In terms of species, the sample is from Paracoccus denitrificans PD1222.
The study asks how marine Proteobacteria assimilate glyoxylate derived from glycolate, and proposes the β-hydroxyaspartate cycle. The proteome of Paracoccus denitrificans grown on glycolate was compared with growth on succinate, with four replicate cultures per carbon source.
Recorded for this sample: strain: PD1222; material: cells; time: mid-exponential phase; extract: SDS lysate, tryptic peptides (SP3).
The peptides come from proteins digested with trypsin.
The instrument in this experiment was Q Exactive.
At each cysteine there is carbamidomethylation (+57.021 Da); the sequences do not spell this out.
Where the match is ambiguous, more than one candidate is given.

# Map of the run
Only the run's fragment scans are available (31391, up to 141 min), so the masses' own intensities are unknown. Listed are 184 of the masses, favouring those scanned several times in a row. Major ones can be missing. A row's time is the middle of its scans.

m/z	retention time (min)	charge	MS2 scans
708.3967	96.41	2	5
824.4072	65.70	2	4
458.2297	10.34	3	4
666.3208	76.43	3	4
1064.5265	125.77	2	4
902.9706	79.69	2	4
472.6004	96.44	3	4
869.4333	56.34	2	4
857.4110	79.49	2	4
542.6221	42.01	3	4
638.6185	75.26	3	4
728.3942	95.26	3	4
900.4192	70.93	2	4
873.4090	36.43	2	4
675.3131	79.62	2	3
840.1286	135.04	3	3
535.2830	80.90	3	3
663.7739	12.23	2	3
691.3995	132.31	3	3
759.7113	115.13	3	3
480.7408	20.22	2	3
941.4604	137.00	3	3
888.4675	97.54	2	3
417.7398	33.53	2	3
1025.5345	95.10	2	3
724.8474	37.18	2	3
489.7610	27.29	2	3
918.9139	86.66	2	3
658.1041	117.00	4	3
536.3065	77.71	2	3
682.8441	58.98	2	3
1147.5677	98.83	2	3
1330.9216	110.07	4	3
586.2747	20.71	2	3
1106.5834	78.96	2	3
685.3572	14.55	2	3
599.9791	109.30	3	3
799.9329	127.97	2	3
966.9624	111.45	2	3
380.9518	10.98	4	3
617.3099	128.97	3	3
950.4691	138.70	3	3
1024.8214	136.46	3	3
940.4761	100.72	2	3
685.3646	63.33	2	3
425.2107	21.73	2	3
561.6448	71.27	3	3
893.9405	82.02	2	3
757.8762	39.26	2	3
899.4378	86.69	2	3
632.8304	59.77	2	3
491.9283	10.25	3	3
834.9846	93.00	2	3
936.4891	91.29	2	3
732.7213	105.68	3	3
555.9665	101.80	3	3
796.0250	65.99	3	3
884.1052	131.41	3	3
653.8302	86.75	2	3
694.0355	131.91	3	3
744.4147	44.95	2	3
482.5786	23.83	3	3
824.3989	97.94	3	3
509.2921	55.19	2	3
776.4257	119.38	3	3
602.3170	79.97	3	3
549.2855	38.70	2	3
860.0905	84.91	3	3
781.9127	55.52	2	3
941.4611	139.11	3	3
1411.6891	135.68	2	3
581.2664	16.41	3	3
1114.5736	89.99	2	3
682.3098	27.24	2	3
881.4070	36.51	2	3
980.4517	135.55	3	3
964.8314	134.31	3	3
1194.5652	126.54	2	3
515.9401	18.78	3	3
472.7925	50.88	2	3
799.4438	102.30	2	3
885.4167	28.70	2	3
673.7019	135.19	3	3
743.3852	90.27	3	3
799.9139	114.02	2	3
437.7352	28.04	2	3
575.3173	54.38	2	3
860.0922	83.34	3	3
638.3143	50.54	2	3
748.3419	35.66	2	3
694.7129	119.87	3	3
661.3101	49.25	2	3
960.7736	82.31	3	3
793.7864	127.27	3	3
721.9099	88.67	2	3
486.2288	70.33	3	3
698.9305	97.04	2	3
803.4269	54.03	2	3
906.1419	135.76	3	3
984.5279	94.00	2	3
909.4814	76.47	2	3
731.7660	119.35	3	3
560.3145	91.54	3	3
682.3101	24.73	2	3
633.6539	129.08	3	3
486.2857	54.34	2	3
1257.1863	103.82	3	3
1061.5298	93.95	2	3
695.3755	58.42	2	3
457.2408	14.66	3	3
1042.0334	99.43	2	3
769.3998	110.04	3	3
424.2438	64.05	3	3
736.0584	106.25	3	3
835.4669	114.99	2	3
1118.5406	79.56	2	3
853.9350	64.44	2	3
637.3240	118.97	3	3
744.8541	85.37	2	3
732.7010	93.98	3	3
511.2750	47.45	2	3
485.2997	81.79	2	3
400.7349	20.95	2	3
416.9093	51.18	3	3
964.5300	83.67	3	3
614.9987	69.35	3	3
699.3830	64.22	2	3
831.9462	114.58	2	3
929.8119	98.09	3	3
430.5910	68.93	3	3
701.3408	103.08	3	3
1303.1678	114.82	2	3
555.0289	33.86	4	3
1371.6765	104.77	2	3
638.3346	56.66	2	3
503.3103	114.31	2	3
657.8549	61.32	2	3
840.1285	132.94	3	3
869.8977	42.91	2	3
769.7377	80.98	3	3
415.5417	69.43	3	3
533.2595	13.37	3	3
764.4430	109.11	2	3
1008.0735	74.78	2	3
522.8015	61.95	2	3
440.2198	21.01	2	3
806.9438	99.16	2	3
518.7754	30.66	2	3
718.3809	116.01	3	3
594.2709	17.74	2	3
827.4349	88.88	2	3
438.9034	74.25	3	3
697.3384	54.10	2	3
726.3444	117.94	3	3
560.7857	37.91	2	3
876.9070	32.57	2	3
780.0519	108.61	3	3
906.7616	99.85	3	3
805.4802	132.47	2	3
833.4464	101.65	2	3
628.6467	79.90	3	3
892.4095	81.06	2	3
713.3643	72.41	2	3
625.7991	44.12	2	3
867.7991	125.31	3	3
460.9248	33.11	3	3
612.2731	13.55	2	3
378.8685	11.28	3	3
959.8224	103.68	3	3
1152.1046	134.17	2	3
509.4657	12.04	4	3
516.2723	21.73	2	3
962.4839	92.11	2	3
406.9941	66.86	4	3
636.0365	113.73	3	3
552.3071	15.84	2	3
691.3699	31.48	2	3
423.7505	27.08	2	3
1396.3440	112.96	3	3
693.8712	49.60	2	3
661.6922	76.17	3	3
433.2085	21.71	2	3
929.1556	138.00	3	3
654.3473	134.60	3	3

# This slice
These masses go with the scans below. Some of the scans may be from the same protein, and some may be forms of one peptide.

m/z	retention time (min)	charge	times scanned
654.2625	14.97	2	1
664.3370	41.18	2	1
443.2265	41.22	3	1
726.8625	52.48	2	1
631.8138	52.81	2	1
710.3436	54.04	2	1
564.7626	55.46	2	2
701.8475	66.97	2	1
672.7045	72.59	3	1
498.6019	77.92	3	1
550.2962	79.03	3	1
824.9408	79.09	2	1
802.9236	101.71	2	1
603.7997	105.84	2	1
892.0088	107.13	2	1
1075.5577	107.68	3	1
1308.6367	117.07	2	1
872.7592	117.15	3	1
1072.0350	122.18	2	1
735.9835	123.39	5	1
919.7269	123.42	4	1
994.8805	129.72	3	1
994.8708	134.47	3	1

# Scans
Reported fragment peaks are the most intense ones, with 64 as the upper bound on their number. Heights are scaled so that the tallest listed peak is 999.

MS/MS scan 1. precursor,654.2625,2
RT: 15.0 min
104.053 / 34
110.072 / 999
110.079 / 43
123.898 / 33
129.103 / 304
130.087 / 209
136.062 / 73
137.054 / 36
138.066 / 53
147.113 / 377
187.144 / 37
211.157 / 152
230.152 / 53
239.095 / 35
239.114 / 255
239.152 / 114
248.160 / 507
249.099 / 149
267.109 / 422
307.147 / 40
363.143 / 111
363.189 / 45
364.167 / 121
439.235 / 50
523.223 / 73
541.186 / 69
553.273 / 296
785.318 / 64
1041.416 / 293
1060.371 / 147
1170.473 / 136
Peak identities:
104.053  immonium M
110.072  immonium H
129.103  y1-H2O
130.087  y1-NH3
147.113  y1
230.152  y2-H2O
239.114  a2
248.160  y2
249.099  b2-H2O
267.109  b2
363.143  b3-H2O
363.189  y3
523.223  y4
541.186  b4
785.318  b6
1041.416  y8
1060.371  b8
1170.473  y9
ID: HENCIMCDTK (very high)
Protein: Malate dehydrogenase (Oxaloacetate-decarboxylating) (NADP(+)), Phosphate acetyltransferase (Pden_0848, A1B0B6)

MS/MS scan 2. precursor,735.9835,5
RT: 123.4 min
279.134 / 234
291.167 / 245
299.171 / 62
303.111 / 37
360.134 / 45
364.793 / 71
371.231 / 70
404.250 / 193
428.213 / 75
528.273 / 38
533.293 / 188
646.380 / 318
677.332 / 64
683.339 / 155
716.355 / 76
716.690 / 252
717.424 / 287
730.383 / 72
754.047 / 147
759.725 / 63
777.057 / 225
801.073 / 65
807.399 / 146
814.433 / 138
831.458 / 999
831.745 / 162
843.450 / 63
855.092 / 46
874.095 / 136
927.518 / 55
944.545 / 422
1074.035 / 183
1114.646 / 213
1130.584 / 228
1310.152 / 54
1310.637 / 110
Peak identities:
291.167  y3
299.171  b5-H2O++
303.111  int CAA
360.134  int CAAG
371.231  b3
404.250  y4
428.213  int NALE
533.293  y5
646.380  y6
683.339  b18+++
716.355  b19+++
717.424  y7
730.383  b6
754.047  b20+++
807.399  b21+++
814.433  y8-NH3
831.458  y8
927.518  y9-NH3
944.545  y9
1074.035  b19++
1114.646  y11
1130.584  b20++
1310.152  b24++
1310.637  y25-NH3++
ID: LKELMDIPVFHDDQHGTAVICAAGLINALELSGK (high)
Protein: Malate dehydrogenase (Oxaloacetate-decarboxylating) (NADP(+)), Phosphate acetyltransferase (Pden_0848, A1B0B6)

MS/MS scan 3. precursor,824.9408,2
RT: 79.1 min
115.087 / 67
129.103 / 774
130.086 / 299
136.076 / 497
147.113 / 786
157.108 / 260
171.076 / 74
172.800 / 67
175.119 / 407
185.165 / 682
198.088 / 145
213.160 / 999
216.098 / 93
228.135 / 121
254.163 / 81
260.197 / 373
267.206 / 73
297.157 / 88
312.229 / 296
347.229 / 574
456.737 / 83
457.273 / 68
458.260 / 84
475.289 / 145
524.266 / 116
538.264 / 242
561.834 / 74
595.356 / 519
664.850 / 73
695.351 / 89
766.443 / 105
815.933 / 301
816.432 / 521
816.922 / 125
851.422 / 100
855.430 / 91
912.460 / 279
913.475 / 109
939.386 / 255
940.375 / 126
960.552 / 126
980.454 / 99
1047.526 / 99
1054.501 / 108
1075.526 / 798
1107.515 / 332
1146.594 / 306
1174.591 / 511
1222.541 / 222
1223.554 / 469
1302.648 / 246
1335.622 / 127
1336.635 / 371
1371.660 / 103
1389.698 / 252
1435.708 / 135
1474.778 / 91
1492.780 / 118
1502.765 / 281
Peak identities:
129.103  y1-H2O
130.086  y1-NH3
136.076  immonium Y
147.113  y1
198.088  int QS-H2O
216.098  int QS
228.135  int VQ
254.163  b2
260.197  y2
347.229  y3
456.737  b8++
457.273  y4-H2O
458.260  y4-NH3
475.289  y4
538.264  b9++
595.356  b5
695.351  b12++
815.933  p-H2O++
816.432  p-NH3++
855.430  b7
912.460  b8
1047.526  a9
1075.526  b9
1146.594  a10
1174.591  b10
1302.648  b11
1371.660  b12-H2O
1389.698  b12
1474.778  y13-H2O
1492.780  y13
1502.765  b13
ID: RPIIDMEGYVQSLK (very high)
Protein: Malate dehydrogenase (Oxaloacetate-decarboxylating) (NADP(+)), Phosphate acetyltransferase (Pden_0848, A1B0B6)

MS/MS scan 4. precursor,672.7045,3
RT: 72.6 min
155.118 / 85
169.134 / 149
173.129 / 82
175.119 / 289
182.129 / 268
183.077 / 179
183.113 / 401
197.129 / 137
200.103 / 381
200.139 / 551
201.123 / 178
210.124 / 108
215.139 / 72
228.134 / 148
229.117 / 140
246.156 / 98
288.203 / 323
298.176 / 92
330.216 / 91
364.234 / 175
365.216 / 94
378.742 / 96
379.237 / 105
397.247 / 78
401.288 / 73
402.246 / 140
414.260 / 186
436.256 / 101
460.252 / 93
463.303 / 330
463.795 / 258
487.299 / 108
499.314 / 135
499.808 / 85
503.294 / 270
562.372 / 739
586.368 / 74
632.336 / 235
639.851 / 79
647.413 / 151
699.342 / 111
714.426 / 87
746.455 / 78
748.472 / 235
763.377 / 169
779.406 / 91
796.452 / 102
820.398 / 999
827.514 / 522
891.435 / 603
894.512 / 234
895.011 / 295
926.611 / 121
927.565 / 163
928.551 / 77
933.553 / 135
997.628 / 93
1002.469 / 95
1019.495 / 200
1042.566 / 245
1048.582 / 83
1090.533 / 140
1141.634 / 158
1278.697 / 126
Peak identities:
169.134  int VP-CO
175.119  y1
197.129  int VP
200.103  int AQ
228.134  int GVA
246.156  y2
330.216  b6++
364.234  b3
365.216  int VPPA
378.742  b7++
402.246  y4
414.260  b8++
436.256  int PPAVA
463.303  b4
463.795  b9++
499.314  b10++
503.294  y5
562.372  b5
632.336  y6
763.377  y7
820.398  y8
827.514  b8
891.435  y9
997.628  b10
1002.469  y10-NH3
1019.495  y10
1090.533  y11
ID: LIHVVPPAVAQAGMETGVAR (very high)
Protein: Malate dehydrogenase (Oxaloacetate-decarboxylating) (NADP(+)), Phosphate acetyltransferase (Pden_0848, A1B0B6)

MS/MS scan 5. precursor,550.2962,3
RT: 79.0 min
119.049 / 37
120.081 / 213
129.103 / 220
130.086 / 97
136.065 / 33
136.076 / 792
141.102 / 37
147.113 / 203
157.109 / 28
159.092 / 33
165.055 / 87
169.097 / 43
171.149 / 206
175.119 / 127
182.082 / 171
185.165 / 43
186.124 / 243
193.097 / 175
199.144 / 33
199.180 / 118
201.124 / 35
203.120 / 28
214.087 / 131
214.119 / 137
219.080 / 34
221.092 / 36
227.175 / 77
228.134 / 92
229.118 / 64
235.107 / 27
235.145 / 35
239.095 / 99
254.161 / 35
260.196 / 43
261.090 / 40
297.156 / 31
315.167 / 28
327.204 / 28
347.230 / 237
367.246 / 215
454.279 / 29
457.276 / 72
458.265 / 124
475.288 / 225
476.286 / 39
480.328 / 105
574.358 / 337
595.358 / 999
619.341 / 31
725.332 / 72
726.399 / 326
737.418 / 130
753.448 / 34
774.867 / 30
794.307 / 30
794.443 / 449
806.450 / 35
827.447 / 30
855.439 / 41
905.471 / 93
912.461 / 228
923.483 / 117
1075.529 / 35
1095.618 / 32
Same neutral mass as scan 3, at another charge and at about the same time. Shared peaks include scan 3's b5, b7, b8, b9, y1, y2, y3 and y4.
Peak identities:
129.103  y1-H2O
130.086  y1-NH3
136.076  immonium Y
147.113  y1
175.119  b3-H2O++
193.097  int GY-CO
199.180  int II-CO
201.124  int SL
221.092  int GY
227.175  int II
228.134  int VQ
229.118  int ID
254.161  b2
260.196  y2
261.090  int ME
297.156  int VQS-H2O
315.167  int VQS
347.230  y3
367.246  b3
457.276  y4-H2O
458.265  y4-NH3
475.288  y4
480.328  b4
574.358  y5
595.358  b5
726.399  b6
737.418  y6
794.443  y7
827.447  a7
855.439  b7
905.471  y8-H2O
912.461  b8
923.483  y8
1075.529  b9
ID: RPIIDMEGYVQSLK (very high)
Protein: Malate dehydrogenase (Oxaloacetate-decarboxylating) (NADP(+)), Phosphate acetyltransferase (Pden_0848, A1B0B6)

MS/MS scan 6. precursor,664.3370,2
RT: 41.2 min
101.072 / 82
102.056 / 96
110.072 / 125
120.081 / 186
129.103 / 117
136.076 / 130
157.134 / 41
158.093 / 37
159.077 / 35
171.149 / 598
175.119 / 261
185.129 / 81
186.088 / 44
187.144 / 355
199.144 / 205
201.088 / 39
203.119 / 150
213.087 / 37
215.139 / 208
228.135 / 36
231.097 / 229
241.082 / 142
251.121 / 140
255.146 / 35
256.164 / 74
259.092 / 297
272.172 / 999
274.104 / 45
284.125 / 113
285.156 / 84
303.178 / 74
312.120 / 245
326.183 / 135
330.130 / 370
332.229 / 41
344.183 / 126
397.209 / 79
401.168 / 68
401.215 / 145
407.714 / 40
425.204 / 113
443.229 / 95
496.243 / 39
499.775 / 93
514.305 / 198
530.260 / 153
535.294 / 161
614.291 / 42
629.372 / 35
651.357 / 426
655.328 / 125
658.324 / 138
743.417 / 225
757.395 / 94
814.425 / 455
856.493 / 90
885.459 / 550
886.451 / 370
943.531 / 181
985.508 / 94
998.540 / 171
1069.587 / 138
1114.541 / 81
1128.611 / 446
Peak identities:
102.056  a1
110.072  immonium H
136.076  immonium Y
157.134  int AL-CO
158.093  y1-NH3
175.119  y1
185.129  int AL
201.088  int EA
231.097  a2
241.082  b2-H2O
255.146  y2-NH3
256.164  int ALA
259.092  b2
272.172  y2
312.120  b3-H2O
326.183  y5++
330.130  b3
401.215  y3
407.714  y6++
425.204  b4-H2O
443.229  y7++
496.243  b5-H2O
499.775  y8++
535.294  y9++
651.357  y5
655.328  p-H2O++
814.425  y6
885.459  y7
998.540  y8
1069.587  y9
ID: EEALAYHLEPR (very high)
Protein: Malate dehydrogenase (Oxaloacetate-decarboxylating) (NADP(+)), Phosphate acetyltransferase (Pden_0848, A1B0B6)

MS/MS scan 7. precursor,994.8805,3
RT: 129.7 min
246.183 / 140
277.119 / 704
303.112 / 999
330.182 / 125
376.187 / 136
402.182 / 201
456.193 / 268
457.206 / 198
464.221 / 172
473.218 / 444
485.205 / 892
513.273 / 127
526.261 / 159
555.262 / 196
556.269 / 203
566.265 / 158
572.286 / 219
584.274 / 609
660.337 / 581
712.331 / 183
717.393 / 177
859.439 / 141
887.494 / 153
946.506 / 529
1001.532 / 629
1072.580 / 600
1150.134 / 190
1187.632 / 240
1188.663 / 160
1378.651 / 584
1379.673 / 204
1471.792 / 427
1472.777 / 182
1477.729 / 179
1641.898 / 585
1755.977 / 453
Peak identities:
303.112  b3
402.182  b4
456.193  b5-NH3
464.221  y4
473.218  b5
555.262  b6-NH3
572.286  b6
660.337  y6
946.506  y9
1187.632  y12
1471.792  y15
1641.898  y17
ID: GNMVAVISNGTAILGLGNLGALASKPVMEGK (high)
Protein: Malate dehydrogenase (Oxaloacetate-decarboxylating) (NADP(+)), Phosphate acetyltransferase (Pden_0848, A1B0B6)

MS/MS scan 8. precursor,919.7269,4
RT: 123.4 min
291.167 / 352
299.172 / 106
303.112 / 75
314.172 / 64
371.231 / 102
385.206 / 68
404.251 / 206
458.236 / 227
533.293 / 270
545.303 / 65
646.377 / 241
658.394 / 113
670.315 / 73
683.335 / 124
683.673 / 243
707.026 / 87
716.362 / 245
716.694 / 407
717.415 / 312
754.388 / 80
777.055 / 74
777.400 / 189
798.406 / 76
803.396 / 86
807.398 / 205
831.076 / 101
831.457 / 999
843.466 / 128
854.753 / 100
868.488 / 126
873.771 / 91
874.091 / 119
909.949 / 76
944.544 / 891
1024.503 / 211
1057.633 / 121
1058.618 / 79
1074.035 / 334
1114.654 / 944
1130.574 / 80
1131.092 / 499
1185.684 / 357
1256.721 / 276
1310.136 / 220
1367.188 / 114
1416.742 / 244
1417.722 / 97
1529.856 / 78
The same neutral mass as scan 2, at another charge and at about the same time. The peaks in common include scan 2's y3, y4, y5, y6, y7, y8, y9 and y11.
Peak identities:
291.167  y3
299.172  b5-H2O++
303.112  int CAA
314.172  int ALE
371.231  b3
404.251  y4
533.293  y5
646.377  y6
683.335  b18+++
683.673  b18+++ M+1
716.362  b19+++
716.694  b19+++ M+1
717.415  y7
807.398  b21+++
831.076  b22+++
831.457  y8
843.466  b7
854.753  b23+++
873.771  b24+++
909.949  b15++
944.544  y9
1024.503  b18++
1057.633  y10
1074.035  b19++
1114.654  y11
1130.574  b20++
1185.684  y12
1256.721  y13
1310.136  b24++
1416.742  y14
1529.856  y15
ID: LKELMDIPVFHDDQHGTAVICAAGLINALELSGK (very high)
Protein: Malate dehydrogenase (Oxaloacetate-decarboxylating) (NADP(+)), Phosphate acetyltransferase (Pden_0848, A1B0B6)

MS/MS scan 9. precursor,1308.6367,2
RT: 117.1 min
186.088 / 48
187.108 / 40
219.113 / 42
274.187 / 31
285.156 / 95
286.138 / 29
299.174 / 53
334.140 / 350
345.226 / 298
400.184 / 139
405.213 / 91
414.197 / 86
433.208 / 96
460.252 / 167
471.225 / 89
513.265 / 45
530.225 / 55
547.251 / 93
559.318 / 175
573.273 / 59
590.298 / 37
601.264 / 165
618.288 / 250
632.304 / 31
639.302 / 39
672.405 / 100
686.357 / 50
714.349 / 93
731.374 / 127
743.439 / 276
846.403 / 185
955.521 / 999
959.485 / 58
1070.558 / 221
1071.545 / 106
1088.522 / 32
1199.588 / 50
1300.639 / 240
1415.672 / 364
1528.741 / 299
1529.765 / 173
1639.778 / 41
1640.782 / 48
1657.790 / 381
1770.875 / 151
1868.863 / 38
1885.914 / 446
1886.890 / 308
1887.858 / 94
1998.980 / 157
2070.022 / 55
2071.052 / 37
Peak identities:
186.088  int NA
219.113  b2
274.187  y2
285.156  int VNA
286.138  int ADV
299.174  int NAI
334.140  b3
345.226  y3
400.184  int ADVN
405.213  a4
414.197  int NAID
433.208  b4
460.252  y4
530.225  b5-NH3
547.251  b5
559.318  y5
601.264  b6-NH3
618.288  b6
672.405  y6
714.349  b7-NH3
731.374  b7
743.439  y7
846.403  b8
955.521  y9
959.485  b9
1070.558  y10
1088.522  b10
1199.588  y11
1300.639  y12
1415.672  y13
1528.741  y14
1639.778  y15-H2O
1640.782  y15-NH3
1657.790  y15
1770.875  y16
1868.863  y17-NH3
1885.914  y17
1998.980  y18
2070.022  y19
ID: FADVNAIDIELDTEDPDAIVDAVR (very high)
Protein: Malate dehydrogenase (Oxaloacetate-decarboxylating) (NADP(+)), Phosphate acetyltransferase (Pden_0848, A1B0B6)

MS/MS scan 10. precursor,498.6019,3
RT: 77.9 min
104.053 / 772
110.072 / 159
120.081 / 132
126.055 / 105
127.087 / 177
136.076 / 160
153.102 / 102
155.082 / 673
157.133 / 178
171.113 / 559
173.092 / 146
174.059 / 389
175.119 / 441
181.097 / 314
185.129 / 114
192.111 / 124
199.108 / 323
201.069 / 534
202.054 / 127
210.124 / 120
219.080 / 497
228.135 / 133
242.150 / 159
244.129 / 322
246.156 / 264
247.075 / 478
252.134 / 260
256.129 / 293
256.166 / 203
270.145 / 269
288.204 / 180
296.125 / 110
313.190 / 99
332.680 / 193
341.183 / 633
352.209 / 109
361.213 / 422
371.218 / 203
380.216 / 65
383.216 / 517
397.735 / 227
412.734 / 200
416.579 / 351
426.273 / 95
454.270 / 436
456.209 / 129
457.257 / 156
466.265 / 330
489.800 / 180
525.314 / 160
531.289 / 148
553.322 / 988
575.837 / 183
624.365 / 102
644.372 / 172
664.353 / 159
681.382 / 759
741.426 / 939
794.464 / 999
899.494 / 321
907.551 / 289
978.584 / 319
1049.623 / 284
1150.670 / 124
Peak identities:
104.053  immonium M
110.072  immonium H
155.082  int TA-H2O
157.133  int AI-CO
171.113  int GI
173.092  int TA
175.119  y1
181.097  int PT-H2O
185.129  int AI
192.111  y3++
199.108  int PT
219.080  a2
242.150  int LQ
244.129  int TAA
246.156  y2
247.075  b2
252.134  int PTA-H2O
256.166  int AAI
270.145  int PTA
332.680  y6-NH3++
341.183  int PTAA
383.216  y3
397.735  y7++
416.579  y12+++
426.273  int AILQ
454.270  int PTAAI
489.800  y9++
525.314  y10++
553.322  y5
575.837  y11++
624.365  y12++
664.353  y6-NH3
681.382  y6
794.464  y7
907.551  y8
978.584  y9
1049.623  y10
1150.670  y11
ID: MDPTAAILQGIHAR (very high)
Protein: Malate dehydrogenase (Oxaloacetate-decarboxylating) (NADP(+)), Phosphate acetyltransferase (Pden_0848, A1B0B6)

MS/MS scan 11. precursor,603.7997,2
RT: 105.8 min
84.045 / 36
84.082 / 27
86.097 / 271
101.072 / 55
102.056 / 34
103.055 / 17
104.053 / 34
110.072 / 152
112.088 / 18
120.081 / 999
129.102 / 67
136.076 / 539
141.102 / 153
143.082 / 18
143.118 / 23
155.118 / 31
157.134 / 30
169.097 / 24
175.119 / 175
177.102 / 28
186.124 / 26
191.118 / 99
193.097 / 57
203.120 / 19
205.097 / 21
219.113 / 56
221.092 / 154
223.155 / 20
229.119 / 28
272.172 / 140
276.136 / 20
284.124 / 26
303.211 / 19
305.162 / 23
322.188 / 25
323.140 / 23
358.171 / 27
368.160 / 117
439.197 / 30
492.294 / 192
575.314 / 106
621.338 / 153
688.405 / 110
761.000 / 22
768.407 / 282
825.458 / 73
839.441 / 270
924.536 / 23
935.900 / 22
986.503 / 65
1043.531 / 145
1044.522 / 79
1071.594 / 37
Peak identities:
84.045  immonium E-H2O
86.097  immonium L/I
102.056  immonium E
112.088  immonium R-NH3
120.081  immonium F
136.076  immonium Y
175.119  y1
177.102  int GF-CO
191.118  int FA-CO
193.097  a2
205.097  int GF
219.113  int FA
221.092  b2
276.136  int GFA
305.162  y2-NH3
322.188  y2
368.160  b3
439.197  b4
492.294  y4
621.338  y5
768.407  y6
839.441  y7
986.503  y8
1043.531  y9
ID: YGFAFEGIFR (very high)
Protein: GCN5-related N-acetyltransferase (Pden_2180, A1B428)

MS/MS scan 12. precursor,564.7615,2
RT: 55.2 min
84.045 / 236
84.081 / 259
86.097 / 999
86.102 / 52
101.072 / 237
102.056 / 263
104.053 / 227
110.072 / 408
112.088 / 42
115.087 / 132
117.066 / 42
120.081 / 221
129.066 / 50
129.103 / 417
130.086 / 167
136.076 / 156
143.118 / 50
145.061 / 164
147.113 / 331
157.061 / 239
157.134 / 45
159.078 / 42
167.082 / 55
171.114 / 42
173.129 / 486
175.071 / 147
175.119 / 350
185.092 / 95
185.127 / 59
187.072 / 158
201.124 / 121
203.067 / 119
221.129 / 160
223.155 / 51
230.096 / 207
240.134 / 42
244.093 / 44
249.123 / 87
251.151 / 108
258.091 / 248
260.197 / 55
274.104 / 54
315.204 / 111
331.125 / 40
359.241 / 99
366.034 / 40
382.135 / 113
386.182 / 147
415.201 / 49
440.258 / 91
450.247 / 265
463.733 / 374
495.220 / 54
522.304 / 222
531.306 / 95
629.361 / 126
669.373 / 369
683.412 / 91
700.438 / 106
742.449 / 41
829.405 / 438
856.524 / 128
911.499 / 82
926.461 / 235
Peak identities:
86.097  immonium L/I
112.088  immonium R-NH3
120.081  immonium F
136.076  immonium Y
175.071  a2
175.119  y1
203.067  b2
359.241  y3
463.733  y7++
522.304  y4
669.373  y5
829.405  y6
926.461  y7
ID: SDPCFYALR (very high)
Protein: GCN5-related N-acetyltransferase (Pden_2180, A1B428)

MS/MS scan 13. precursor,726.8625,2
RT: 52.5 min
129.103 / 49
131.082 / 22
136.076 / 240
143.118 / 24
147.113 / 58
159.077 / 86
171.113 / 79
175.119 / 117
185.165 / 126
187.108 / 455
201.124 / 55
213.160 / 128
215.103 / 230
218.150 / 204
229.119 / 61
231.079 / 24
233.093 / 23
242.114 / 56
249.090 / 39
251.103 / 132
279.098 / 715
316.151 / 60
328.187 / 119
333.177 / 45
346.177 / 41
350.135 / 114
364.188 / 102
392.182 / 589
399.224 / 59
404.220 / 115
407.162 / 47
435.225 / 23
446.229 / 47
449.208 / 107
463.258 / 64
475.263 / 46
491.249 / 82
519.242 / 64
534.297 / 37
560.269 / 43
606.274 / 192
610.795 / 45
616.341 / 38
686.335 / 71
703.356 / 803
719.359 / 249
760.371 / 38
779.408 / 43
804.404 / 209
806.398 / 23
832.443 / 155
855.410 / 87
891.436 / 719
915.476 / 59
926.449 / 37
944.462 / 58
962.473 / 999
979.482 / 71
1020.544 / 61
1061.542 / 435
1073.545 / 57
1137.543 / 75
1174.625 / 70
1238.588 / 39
Peak identities:
131.082  int AS-CO
136.076  immonium Y
143.118  int VA-CO
159.077  int AS
171.113  int VA
175.119  y1
185.165  int IV-CO
201.124  int DI-CO
213.160  int IV
229.119  int DI
251.103  a2
279.098  b2
328.187  int DIV
364.188  a3
392.182  b3
399.224  int DIVA
463.258  a4
475.263  y4
491.249  b4
686.335  y6-NH3
703.356  y6
804.404  y7
891.436  y8
944.462  y9-H2O
962.473  y9
1061.542  y10
1174.625  y11
ID: YDIVASTPMATQR (very high)
Protein: Malate dehydrogenase (Oxaloacetate-decarboxylating) (NADP(+)), Phosphate acetyltransferase (Pden_0848, A1B0B6)
Apparently also in the isolation window: DVTGTM(+15.99)ILSDADAK, charge 2, m/z 726.84; its peaks: y1 147.113, b2 215.103, y2 218.150, b3 316.151, y3 333.177, y5 519.242, y6 606.274, y7 719.359, y8 832.443, y9 979.482, y11 1137.543, y12 1238.588

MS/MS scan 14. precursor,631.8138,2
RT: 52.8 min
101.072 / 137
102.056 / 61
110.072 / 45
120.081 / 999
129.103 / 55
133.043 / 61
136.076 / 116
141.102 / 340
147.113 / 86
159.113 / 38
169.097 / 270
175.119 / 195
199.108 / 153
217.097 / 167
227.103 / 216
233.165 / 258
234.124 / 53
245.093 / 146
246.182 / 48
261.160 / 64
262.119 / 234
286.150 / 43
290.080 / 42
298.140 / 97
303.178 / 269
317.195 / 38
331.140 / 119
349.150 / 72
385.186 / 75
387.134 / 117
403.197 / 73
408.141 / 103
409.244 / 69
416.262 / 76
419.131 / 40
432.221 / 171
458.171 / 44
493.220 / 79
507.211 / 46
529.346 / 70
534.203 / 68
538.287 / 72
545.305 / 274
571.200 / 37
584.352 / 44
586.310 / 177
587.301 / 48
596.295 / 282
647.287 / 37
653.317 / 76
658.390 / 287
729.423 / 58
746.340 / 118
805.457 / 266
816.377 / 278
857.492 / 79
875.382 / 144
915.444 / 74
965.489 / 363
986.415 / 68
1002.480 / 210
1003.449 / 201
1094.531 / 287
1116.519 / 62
Peak identities:
101.072  immonium Q
102.056  immonium E
120.081  immonium F
133.043  immonium C(cam)
141.102  a2
169.097  b2
175.119  y1
199.108  int PE-CO
227.103  int PE
233.165  int FI-CO
261.160  int FI
286.150  y2-NH3
290.080  int EC
298.140  b3
303.178  y2
387.134  int PEC
432.221  y3
458.171  b4
534.203  int PECF
545.305  y4
596.295  y9++
647.287  int PECFI
658.390  y5
805.457  y6
965.489  y7
1094.531  y8
ID: APECFIIEQR (very high)
Protein: Malate dehydrogenase (Oxaloacetate-decarboxylating) (NADP(+)), Phosphate acetyltransferase (Pden_0848, A1B0B6)
Apparently also in the isolation window: FNSVYDEYVK, charge 2, m/z 632.30; its peaks: y1 147.113, y2 246.182, b2 262.119, b3 349.150, y3 409.244, y4 538.287, y5 653.317, y6 816.377, y7 915.444, y8 1002.480, y9 1116.519

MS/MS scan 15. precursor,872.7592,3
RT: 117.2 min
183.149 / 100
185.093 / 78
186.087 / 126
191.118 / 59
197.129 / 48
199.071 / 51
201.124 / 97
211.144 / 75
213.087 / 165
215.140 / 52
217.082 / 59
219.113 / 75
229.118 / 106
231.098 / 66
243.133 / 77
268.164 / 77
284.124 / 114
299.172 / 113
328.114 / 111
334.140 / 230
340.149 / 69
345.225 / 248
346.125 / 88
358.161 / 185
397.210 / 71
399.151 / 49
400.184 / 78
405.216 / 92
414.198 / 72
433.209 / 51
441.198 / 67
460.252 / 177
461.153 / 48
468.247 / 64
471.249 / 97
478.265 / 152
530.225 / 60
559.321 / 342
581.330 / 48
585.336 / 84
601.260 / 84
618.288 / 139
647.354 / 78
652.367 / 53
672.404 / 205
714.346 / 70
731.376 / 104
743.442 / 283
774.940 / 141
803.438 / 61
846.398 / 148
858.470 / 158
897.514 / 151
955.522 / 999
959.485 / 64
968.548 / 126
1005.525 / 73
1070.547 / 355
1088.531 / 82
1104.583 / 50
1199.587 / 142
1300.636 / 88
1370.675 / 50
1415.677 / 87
Same neutral mass as scan 9, in a different charge state and at about the same time. Shared peaks include that scan's y5, y6, y7, y9, y10, y11, y12 and y13.
Peak identities:
185.093  int DP-CO
186.087  int NA
191.118  a2
199.071  int DT-H2O
201.124  int ID-CO
213.087  int DP
215.140  int IE-CO
217.082  int DT
219.113  b2
229.118  int ID
231.098  int TE
243.133  int IE
284.124  int PDA
299.172  int NAI
328.114  int DPD
334.140  b3
340.149  int DIE-H2O
345.225  y3
346.125  int DTE
358.161  int DIE
397.210  int PDAI
399.151  int DPDA
400.184  int ADVN
405.216  a4
414.198  int NAID
433.209  b4
460.252  y4
461.153  int DTED
471.249  int IDIE
478.265  y9++
530.225  b5-NH3
559.321  y5
601.260  b6-NH3
618.288  b6
672.404  y6
714.346  b7-NH3
731.376  b7
743.442  y7
846.398  b8
858.470  y8
955.522  y9
959.485  b9
1070.547  y10
1088.531  b10
1199.587  y11
1300.636  y12
1415.677  y13
ID: FADVNAIDIELDTEDPDAIVDAVR (very high)
Protein: Malate dehydrogenase (Oxaloacetate-decarboxylating) (NADP(+)), Phosphate acetyltransferase (Pden_0848, A1B0B6)
Apparently also in the isolation window: IPLGAALIPNAHSAAPGFHIGNTYVMAGVPEVFR, charge 4, m/z 872.72; its peaks: b2 211.144, y5 647.354, y7 803.438, y9 1005.525, y10 1104.583

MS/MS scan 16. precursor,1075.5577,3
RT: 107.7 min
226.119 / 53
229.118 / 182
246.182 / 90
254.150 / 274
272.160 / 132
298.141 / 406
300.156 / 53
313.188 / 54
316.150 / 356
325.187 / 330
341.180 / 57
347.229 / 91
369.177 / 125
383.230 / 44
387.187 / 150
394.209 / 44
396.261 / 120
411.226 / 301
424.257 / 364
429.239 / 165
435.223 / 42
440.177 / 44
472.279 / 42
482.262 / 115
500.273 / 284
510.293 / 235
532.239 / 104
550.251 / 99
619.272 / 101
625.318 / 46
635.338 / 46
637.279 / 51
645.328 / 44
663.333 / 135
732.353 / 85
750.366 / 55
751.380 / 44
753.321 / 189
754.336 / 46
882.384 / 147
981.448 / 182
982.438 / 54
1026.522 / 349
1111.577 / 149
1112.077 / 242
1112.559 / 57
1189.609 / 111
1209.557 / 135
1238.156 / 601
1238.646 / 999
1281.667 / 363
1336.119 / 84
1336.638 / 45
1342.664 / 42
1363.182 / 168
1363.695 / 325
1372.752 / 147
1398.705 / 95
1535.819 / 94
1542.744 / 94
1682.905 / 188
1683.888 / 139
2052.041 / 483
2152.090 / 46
Peak identities:
229.118  b2
246.182  y2
254.150  int PGV
272.160  int SLA
298.141  b3-H2O
300.156  int VEA
316.150  b3
325.187  int PGVA
341.180  int SPGV
347.229  y3
411.226  b4-H2O
424.257  int PGVAV
429.239  b4
435.223  int SLAY
472.279  a5
482.262  b5-H2O
500.273  b5
510.293  y4
625.318  y5
635.338  a6
645.328  b6-H2O
663.333  b6
732.353  b7-H2O
750.366  b7
1026.522  y18++
1111.577  y20++
1112.077  y20++ M+1
1189.609  y22++
1238.156  y23++
1281.667  y24++
1342.664  y11
1363.182  y25++
1363.695  y25++ M+1
1398.705  y26++
1542.744  y13
1682.905  b17
2052.041  y18
ID: DLSLAYSPGVAVPVEAIAERPETAYDYTVK (high)
Protein: Malate dehydrogenase (Oxaloacetate-decarboxylating) (NADP(+)), Phosphate acetyltransferase (Pden_0848, A1B0B6)

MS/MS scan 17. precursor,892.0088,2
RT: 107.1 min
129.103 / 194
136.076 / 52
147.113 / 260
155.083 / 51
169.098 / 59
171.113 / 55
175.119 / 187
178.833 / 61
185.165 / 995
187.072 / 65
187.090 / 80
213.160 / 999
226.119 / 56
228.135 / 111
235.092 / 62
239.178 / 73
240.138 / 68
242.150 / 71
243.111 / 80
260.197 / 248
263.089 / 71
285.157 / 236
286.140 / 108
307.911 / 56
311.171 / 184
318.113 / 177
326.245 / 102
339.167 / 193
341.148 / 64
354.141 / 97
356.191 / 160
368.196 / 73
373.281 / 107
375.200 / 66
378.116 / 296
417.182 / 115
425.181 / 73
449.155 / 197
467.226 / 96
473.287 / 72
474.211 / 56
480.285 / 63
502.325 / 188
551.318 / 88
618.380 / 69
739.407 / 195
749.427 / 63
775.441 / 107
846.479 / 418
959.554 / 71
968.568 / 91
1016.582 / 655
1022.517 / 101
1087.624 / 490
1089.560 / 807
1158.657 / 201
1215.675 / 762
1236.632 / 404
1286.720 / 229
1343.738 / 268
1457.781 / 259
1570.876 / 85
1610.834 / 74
Peak identities:
129.103  y1-H2O
147.113  y1
171.113  int GI
185.165  a2
213.160  b2
228.135  int LN
242.150  int AGI
243.111  int NGA
260.197  y2
285.157  int LNG
326.245  b3
356.191  int LNGA
373.281  y3
480.285  b5-NH3
502.325  y4
551.318  b6-NH3
749.427  b9-H2O
775.441  y6
846.479  y7
959.554  y8
1016.582  y9
1087.624  y10
1158.657  y11
1215.675  y12
1286.720  y13
1343.738  y14
1457.781  y15
1570.876  y16
ID: IVLNGAGAAGIACLELLK (very high)
Protein: Malate dehydrogenase (Oxaloacetate-decarboxylating) (NADP(+)), Phosphate acetyltransferase (Pden_0848, A1B0B6)
Apparently also in the isolation window: MMDAVFPQDMLSASLK, charge 2, m/z 892.42; its peaks: b2 263.089, b3 378.116, b4 449.155, y6 618.380, y10 1089.560, y11 1236.632

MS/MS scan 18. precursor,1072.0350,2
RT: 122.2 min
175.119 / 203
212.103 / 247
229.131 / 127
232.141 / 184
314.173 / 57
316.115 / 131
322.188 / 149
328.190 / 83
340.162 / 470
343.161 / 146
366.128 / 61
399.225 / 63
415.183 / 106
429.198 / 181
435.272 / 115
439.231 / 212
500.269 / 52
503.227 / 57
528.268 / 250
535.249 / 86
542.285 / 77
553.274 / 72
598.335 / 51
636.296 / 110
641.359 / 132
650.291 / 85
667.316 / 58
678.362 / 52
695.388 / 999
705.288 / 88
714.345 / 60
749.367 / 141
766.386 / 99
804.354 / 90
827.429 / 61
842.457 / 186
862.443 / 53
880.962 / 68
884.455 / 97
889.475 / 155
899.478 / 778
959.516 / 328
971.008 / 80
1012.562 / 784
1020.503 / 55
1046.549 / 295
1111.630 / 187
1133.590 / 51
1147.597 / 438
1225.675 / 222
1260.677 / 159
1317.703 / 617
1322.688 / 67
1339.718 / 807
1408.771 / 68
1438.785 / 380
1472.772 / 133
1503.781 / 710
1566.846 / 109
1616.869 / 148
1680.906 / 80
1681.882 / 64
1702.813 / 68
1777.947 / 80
Peak identities:
175.119  y1
212.103  int PN
322.188  y2
340.162  int PNQ
366.128  b3
435.272  y3
439.231  int PNQV
503.227  int YPNQ
553.274  int PNQVN
598.335  y4
667.316  int PNQVNN
678.362  y5-NH3
695.388  y5
705.288  b6
804.354  b7
842.457  y6
880.962  y15-NH3++
889.475  y15++
899.478  y7
971.008  y16++
1012.562  y8
1111.630  y9
1225.675  y10
1322.688  y11-NH3
1339.718  y11
1438.785  y12
1566.846  y13
1777.947  y15
ID: SDYPNQVNNVLGFPYLFR (very high)
Protein: Malate dehydrogenase (Oxaloacetate-decarboxylating) (NADP(+)), Phosphate acetyltransferase (Pden_0848, A1B0B6)
Apparently also in the isolation window: VDQVDDPELLELVEM(+15.99)EVR, charge 2, m/z 1072.52; its peaks: b3 343.161, y8 1020.503, y9 1133.590, y12 1472.772, y14 1702.813

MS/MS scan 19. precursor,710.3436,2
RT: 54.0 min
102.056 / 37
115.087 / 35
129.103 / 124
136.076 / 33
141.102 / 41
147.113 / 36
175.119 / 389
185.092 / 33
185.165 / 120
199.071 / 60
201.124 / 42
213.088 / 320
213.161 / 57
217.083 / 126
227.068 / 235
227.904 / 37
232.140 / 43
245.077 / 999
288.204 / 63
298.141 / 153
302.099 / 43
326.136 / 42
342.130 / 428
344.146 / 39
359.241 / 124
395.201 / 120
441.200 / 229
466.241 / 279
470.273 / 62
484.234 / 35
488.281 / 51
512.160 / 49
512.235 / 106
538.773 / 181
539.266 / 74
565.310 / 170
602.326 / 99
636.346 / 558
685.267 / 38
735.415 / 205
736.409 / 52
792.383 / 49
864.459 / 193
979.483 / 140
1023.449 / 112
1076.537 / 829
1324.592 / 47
Peak identities:
102.056  a1
136.076  immonium Y
175.119  y1
185.092  int PD-CO
213.088  int PD
217.083  a2
227.068  b2-H2O
232.140  y2
245.077  b2
326.136  b3-H2O
342.130  int PDE
344.146  b3
395.201  y3
441.200  b4
466.241  y4
512.235  int PDEVA
538.773  y10++
565.310  y5
636.346  y6
685.267  b6
735.415  y7
864.459  y8
979.483  y9
1076.537  y10
ID: EDVPDEVAVAYGR (very high)
Protein: Malate dehydrogenase (Oxaloacetate-decarboxylating) (NADP(+)), Phosphate acetyltransferase (Pden_0848, A1B0B6)

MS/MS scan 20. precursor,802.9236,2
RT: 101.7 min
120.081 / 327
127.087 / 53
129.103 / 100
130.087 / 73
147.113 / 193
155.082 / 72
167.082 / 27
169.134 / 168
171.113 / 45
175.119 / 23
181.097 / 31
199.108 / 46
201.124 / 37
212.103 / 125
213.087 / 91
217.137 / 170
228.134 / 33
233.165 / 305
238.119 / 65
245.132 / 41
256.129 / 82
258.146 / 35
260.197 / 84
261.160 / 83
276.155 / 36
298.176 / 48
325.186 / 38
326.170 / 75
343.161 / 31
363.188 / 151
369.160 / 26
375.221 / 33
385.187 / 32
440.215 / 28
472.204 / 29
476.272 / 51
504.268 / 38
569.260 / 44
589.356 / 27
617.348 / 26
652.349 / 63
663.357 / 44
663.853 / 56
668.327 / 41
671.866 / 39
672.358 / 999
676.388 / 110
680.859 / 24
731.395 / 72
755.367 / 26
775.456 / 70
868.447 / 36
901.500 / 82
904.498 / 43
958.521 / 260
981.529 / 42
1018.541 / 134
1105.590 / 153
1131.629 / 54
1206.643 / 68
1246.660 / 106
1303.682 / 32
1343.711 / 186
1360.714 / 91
Peak identities:
120.081  immonium F
127.087  int GP-CO
129.103  y1-H2O
130.087  y1-NH3
147.113  y1
155.082  int GP
171.113  int GI
181.097  int PT-H2O
199.108  int PT
217.137  a2
228.134  int IN
238.119  int GPT-H2O
245.132  b2
256.129  int GPT
260.197  y2
375.221  y3
472.204  int NLED
504.268  y4
617.348  y5
652.349  y12++
680.859  y13++
731.395  y6
901.500  y8
958.521  y9
1105.590  y10
1206.643  y11
1303.682  y12
1360.714  y13
ID: LMGPTFGGINLEDIK (very high)
Protein: Malate dehydrogenase (Oxaloacetate-decarboxylating) (NADP(+)), Phosphate acetyltransferase (Pden_0848, A1B0B6)

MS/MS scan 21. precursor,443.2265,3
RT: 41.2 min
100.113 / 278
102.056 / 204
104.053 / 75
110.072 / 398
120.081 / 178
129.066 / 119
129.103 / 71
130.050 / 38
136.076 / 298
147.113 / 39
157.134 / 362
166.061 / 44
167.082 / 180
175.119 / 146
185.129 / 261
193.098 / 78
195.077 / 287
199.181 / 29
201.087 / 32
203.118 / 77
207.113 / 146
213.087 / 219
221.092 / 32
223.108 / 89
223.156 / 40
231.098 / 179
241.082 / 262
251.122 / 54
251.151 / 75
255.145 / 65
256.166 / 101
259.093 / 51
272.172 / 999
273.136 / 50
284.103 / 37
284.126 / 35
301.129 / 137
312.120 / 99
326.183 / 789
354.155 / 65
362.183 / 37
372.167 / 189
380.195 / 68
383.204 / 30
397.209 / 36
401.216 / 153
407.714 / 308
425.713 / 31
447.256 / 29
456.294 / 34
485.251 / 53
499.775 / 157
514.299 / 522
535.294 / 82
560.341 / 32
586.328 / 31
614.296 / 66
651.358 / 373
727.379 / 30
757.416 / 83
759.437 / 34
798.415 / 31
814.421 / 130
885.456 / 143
The same neutral mass as scan 6, at another charge and at about the same time. Shared peaks include that scan's y3, y5, y5++, y6, y6++, y7, y8++ and y9++.
Peak identities:
102.056  a1
110.072  immonium H
136.076  immonium Y
157.134  int AL-CO
175.119  y1
185.129  int AL
201.087  int EA
223.156  int HL-CO
231.098  a2
241.082  b2-H2O
251.151  int HL
255.145  y2-NH3
256.166  int ALA
259.093  b2
272.172  y2
273.136  int YH-CO
301.129  int YH
312.120  b3-H2O
326.183  y5++
362.183  int HLE-H2O
372.167  int AYH
380.195  int HLE
383.204  y3-H2O
401.216  y3
407.714  y6++
485.251  int LAYH
499.775  y8++
514.299  y4
535.294  y9++
651.358  y5
814.421  y6
885.456  y7
ID: EEALAYHLEPR (very high)
Protein: Malate dehydrogenase (Oxaloacetate-decarboxylating) (NADP(+)), Phosphate acetyltransferase (Pden_0848, A1B0B6)

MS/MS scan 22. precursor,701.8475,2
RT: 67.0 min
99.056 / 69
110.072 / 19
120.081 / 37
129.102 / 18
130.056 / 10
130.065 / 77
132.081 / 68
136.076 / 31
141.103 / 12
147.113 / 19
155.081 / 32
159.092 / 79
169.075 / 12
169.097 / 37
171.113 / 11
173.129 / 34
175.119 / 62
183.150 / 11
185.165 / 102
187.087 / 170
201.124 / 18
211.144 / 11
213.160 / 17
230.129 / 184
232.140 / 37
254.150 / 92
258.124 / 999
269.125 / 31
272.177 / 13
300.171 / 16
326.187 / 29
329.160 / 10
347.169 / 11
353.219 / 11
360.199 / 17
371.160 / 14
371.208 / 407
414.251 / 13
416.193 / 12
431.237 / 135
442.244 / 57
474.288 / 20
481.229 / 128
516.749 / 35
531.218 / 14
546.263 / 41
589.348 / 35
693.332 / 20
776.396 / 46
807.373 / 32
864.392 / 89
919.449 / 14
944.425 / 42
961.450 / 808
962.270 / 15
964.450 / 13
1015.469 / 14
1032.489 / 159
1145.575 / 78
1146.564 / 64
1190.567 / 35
Peak identities:
120.081  immonium F
141.103  int AP-CO
155.081  int PG
159.092  immonium W
169.097  int AP
175.119  y1
230.129  a2
232.140  y2
258.124  b2
269.125  int PGN
272.177  int WL-CO
300.171  int WL
347.169  y6++
360.199  y3
371.208  b3
414.251  a4
416.193  int PGNF
431.237  y4
442.244  b4
481.229  y9++
516.749  y10++
531.218  int PGNFD
546.263  y5
693.332  y6
807.373  y7
864.392  y8
944.425  y9-NH3
961.450  y9
1015.469  y10-NH3
1032.489  y10
1145.575  y11
ID: AWLAPGNFDAQGR (very high)
Protein: GCN5-related N-acetyltransferase (Pden_2180, A1B428)

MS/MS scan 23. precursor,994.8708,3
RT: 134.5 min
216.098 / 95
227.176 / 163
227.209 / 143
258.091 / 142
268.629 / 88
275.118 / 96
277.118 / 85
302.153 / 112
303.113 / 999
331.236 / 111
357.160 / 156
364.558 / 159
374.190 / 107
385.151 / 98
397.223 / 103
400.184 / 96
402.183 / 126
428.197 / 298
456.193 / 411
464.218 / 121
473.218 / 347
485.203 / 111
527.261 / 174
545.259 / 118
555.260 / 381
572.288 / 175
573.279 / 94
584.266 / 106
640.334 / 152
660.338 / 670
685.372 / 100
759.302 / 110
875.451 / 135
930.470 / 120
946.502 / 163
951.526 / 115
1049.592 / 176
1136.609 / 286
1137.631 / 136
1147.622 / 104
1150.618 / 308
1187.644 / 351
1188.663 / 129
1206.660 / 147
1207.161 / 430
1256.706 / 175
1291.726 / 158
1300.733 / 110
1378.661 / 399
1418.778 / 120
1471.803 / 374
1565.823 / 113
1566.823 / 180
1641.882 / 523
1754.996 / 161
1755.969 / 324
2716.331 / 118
The same precursor as scan 7, but 5 min later. Shared peaks include scan 7's b5, b6, y4, y6, y9, y12, y15 and y17.
Peak identities:
227.176  int IL
275.118  a3
302.153  int MVA
303.113  b3
385.151  b4-NH3
402.183  b4
456.193  b5-NH3
464.218  y4
473.218  b5
555.260  b6-NH3
572.288  b6
660.338  y6
685.372  b7
875.451  y8
946.502  y9
1187.644  y12
1300.733  y13
1418.778  b30++
1471.803  y15
1641.882  y17
1754.996  y18
ID: GNMVAVISNGTAILGLGNLGALASKPVMEGK (very high)
Protein: Malate dehydrogenase (Oxaloacetate-decarboxylating) (NADP(+)), Phosphate acetyltransferase (Pden_0848, A1B0B6)

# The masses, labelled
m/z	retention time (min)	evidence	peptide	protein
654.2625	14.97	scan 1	HENCIMCDTK	Malate dehydrogenase (Oxaloacetate-decarboxylating) (NADP(+)), Phosphate acetyltransferase (A1B0B6)
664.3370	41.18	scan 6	EEALAYHLEPR	Malate dehydrogenase (Oxaloacetate-decarboxylating) (NADP(+)), Phosphate acetyltransferase (A1B0B6)
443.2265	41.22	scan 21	EEALAYHLEPR	Malate dehydrogenase (Oxaloacetate-decarboxylating) (NADP(+)), Phosphate acetyltransferase (A1B0B6)
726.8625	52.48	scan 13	YDIVASTPMATQR	Malate dehydrogenase (Oxaloacetate-decarboxylating) (NADP(+)), Phosphate acetyltransferase (A1B0B6)
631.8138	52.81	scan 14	APECFIIEQR	Malate dehydrogenase (Oxaloacetate-decarboxylating) (NADP(+)), Phosphate acetyltransferase (A1B0B6)
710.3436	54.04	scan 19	EDVPDEVAVAYGR	Malate dehydrogenase (Oxaloacetate-decarboxylating) (NADP(+)), Phosphate acetyltransferase (A1B0B6)
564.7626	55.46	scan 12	SDPCFYALR	GCN5-related N-acetyltransferase (A1B428)
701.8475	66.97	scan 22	AWLAPGNFDAQGR	GCN5-related N-acetyltransferase (A1B428)
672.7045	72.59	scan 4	LIHVVPPAVAQAGMETGVAR	Malate dehydrogenase (Oxaloacetate-decarboxylating) (NADP(+)), Phosphate acetyltransferase (A1B0B6)
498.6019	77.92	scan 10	MDPTAAILQGIHAR	Malate dehydrogenase (Oxaloacetate-decarboxylating) (NADP(+)), Phosphate acetyltransferase (A1B0B6)
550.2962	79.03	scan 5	RPIIDMEGYVQSLK	Malate dehydrogenase (Oxaloacetate-decarboxylating) (NADP(+)), Phosphate acetyltransferase (A1B0B6)
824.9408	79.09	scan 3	RPIIDMEGYVQSLK	Malate dehydrogenase (Oxaloacetate-decarboxylating) (NADP(+)), Phosphate acetyltransferase (A1B0B6)
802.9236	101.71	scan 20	LMGPTFGGINLEDIK	Malate dehydrogenase (Oxaloacetate-decarboxylating) (NADP(+)), Phosphate acetyltransferase (A1B0B6)
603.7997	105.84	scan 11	YGFAFEGIFR	GCN5-related N-acetyltransferase (A1B428)
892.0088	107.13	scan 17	IVLNGAGAAGIACLELLK	Malate dehydrogenase (Oxaloacetate-decarboxylating) (NADP(+)), Phosphate acetyltransferase (A1B0B6)
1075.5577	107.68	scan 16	DLSLAYSPGVAVPVEAIAERPETAYDYTVK	Malate dehydrogenase (Oxaloacetate-decarboxylating) (NADP(+)), Phosphate acetyltransferase (A1B0B6)
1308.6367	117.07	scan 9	FADVNAIDIELDTEDPDAIVDAVR	Malate dehydrogenase (Oxaloacetate-decarboxylating) (NADP(+)), Phosphate acetyltransferase (A1B0B6)
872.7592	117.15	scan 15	FADVNAIDIELDTEDPDAIVDAVR	Malate dehydrogenase (Oxaloacetate-decarboxylating) (NADP(+)), Phosphate acetyltransferase (A1B0B6)
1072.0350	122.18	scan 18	SDYPNQVNNVLGFPYLFR	Malate dehydrogenase (Oxaloacetate-decarboxylating) (NADP(+)), Phosphate acetyltransferase (A1B0B6)
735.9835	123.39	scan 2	LKELMDIPVFHDDQHGTAVICAAGLINALELSGK	Malate dehydrogenase (Oxaloacetate-decarboxylating) (NADP(+)), Phosphate acetyltransferase (A1B0B6)
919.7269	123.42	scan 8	LKELMDIPVFHDDQHGTAVICAAGLINALELSGK	Malate dehydrogenase (Oxaloacetate-decarboxylating) (NADP(+)), Phosphate acetyltransferase (A1B0B6)
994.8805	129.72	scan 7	GNMVAVISNGTAILGLGNLGALASKPVMEGK	Malate dehydrogenase (Oxaloacetate-decarboxylating) (NADP(+)), Phosphate acetyltransferase (A1B0B6)
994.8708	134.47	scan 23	GNMVAVISNGTAILGLGNLGALASKPVMEGK	Malate dehydrogenase (Oxaloacetate-decarboxylating) (NADP(+)), Phosphate acetyltransferase (A1B0B6)

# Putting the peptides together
- Scans 1, 2, 3, 4, 5, 6, 7, 8, 9, 10, 13, 14, 15, 16, 17, 18, 19, 20, 21 and 23: 15 peptides of Malate dehydrogenase (Oxaloacetate-decarboxylating) (NADP(+)), Phosphate acetyltransferase (Pden_0848, A1B0B6). These scans cover residues 15-25, 29-102, 109-191, 198-215, 221-230, 319-336, 364-376, 394-427 and 430-443 of its 760 residues.
- Scans 11, 12 and 22: 3 peptides of GCN5-related N-acetyltransferase (Pden_2180, A1B428). These scans cover residues 98-106, 183-192 and 223-235 of its 246 residues.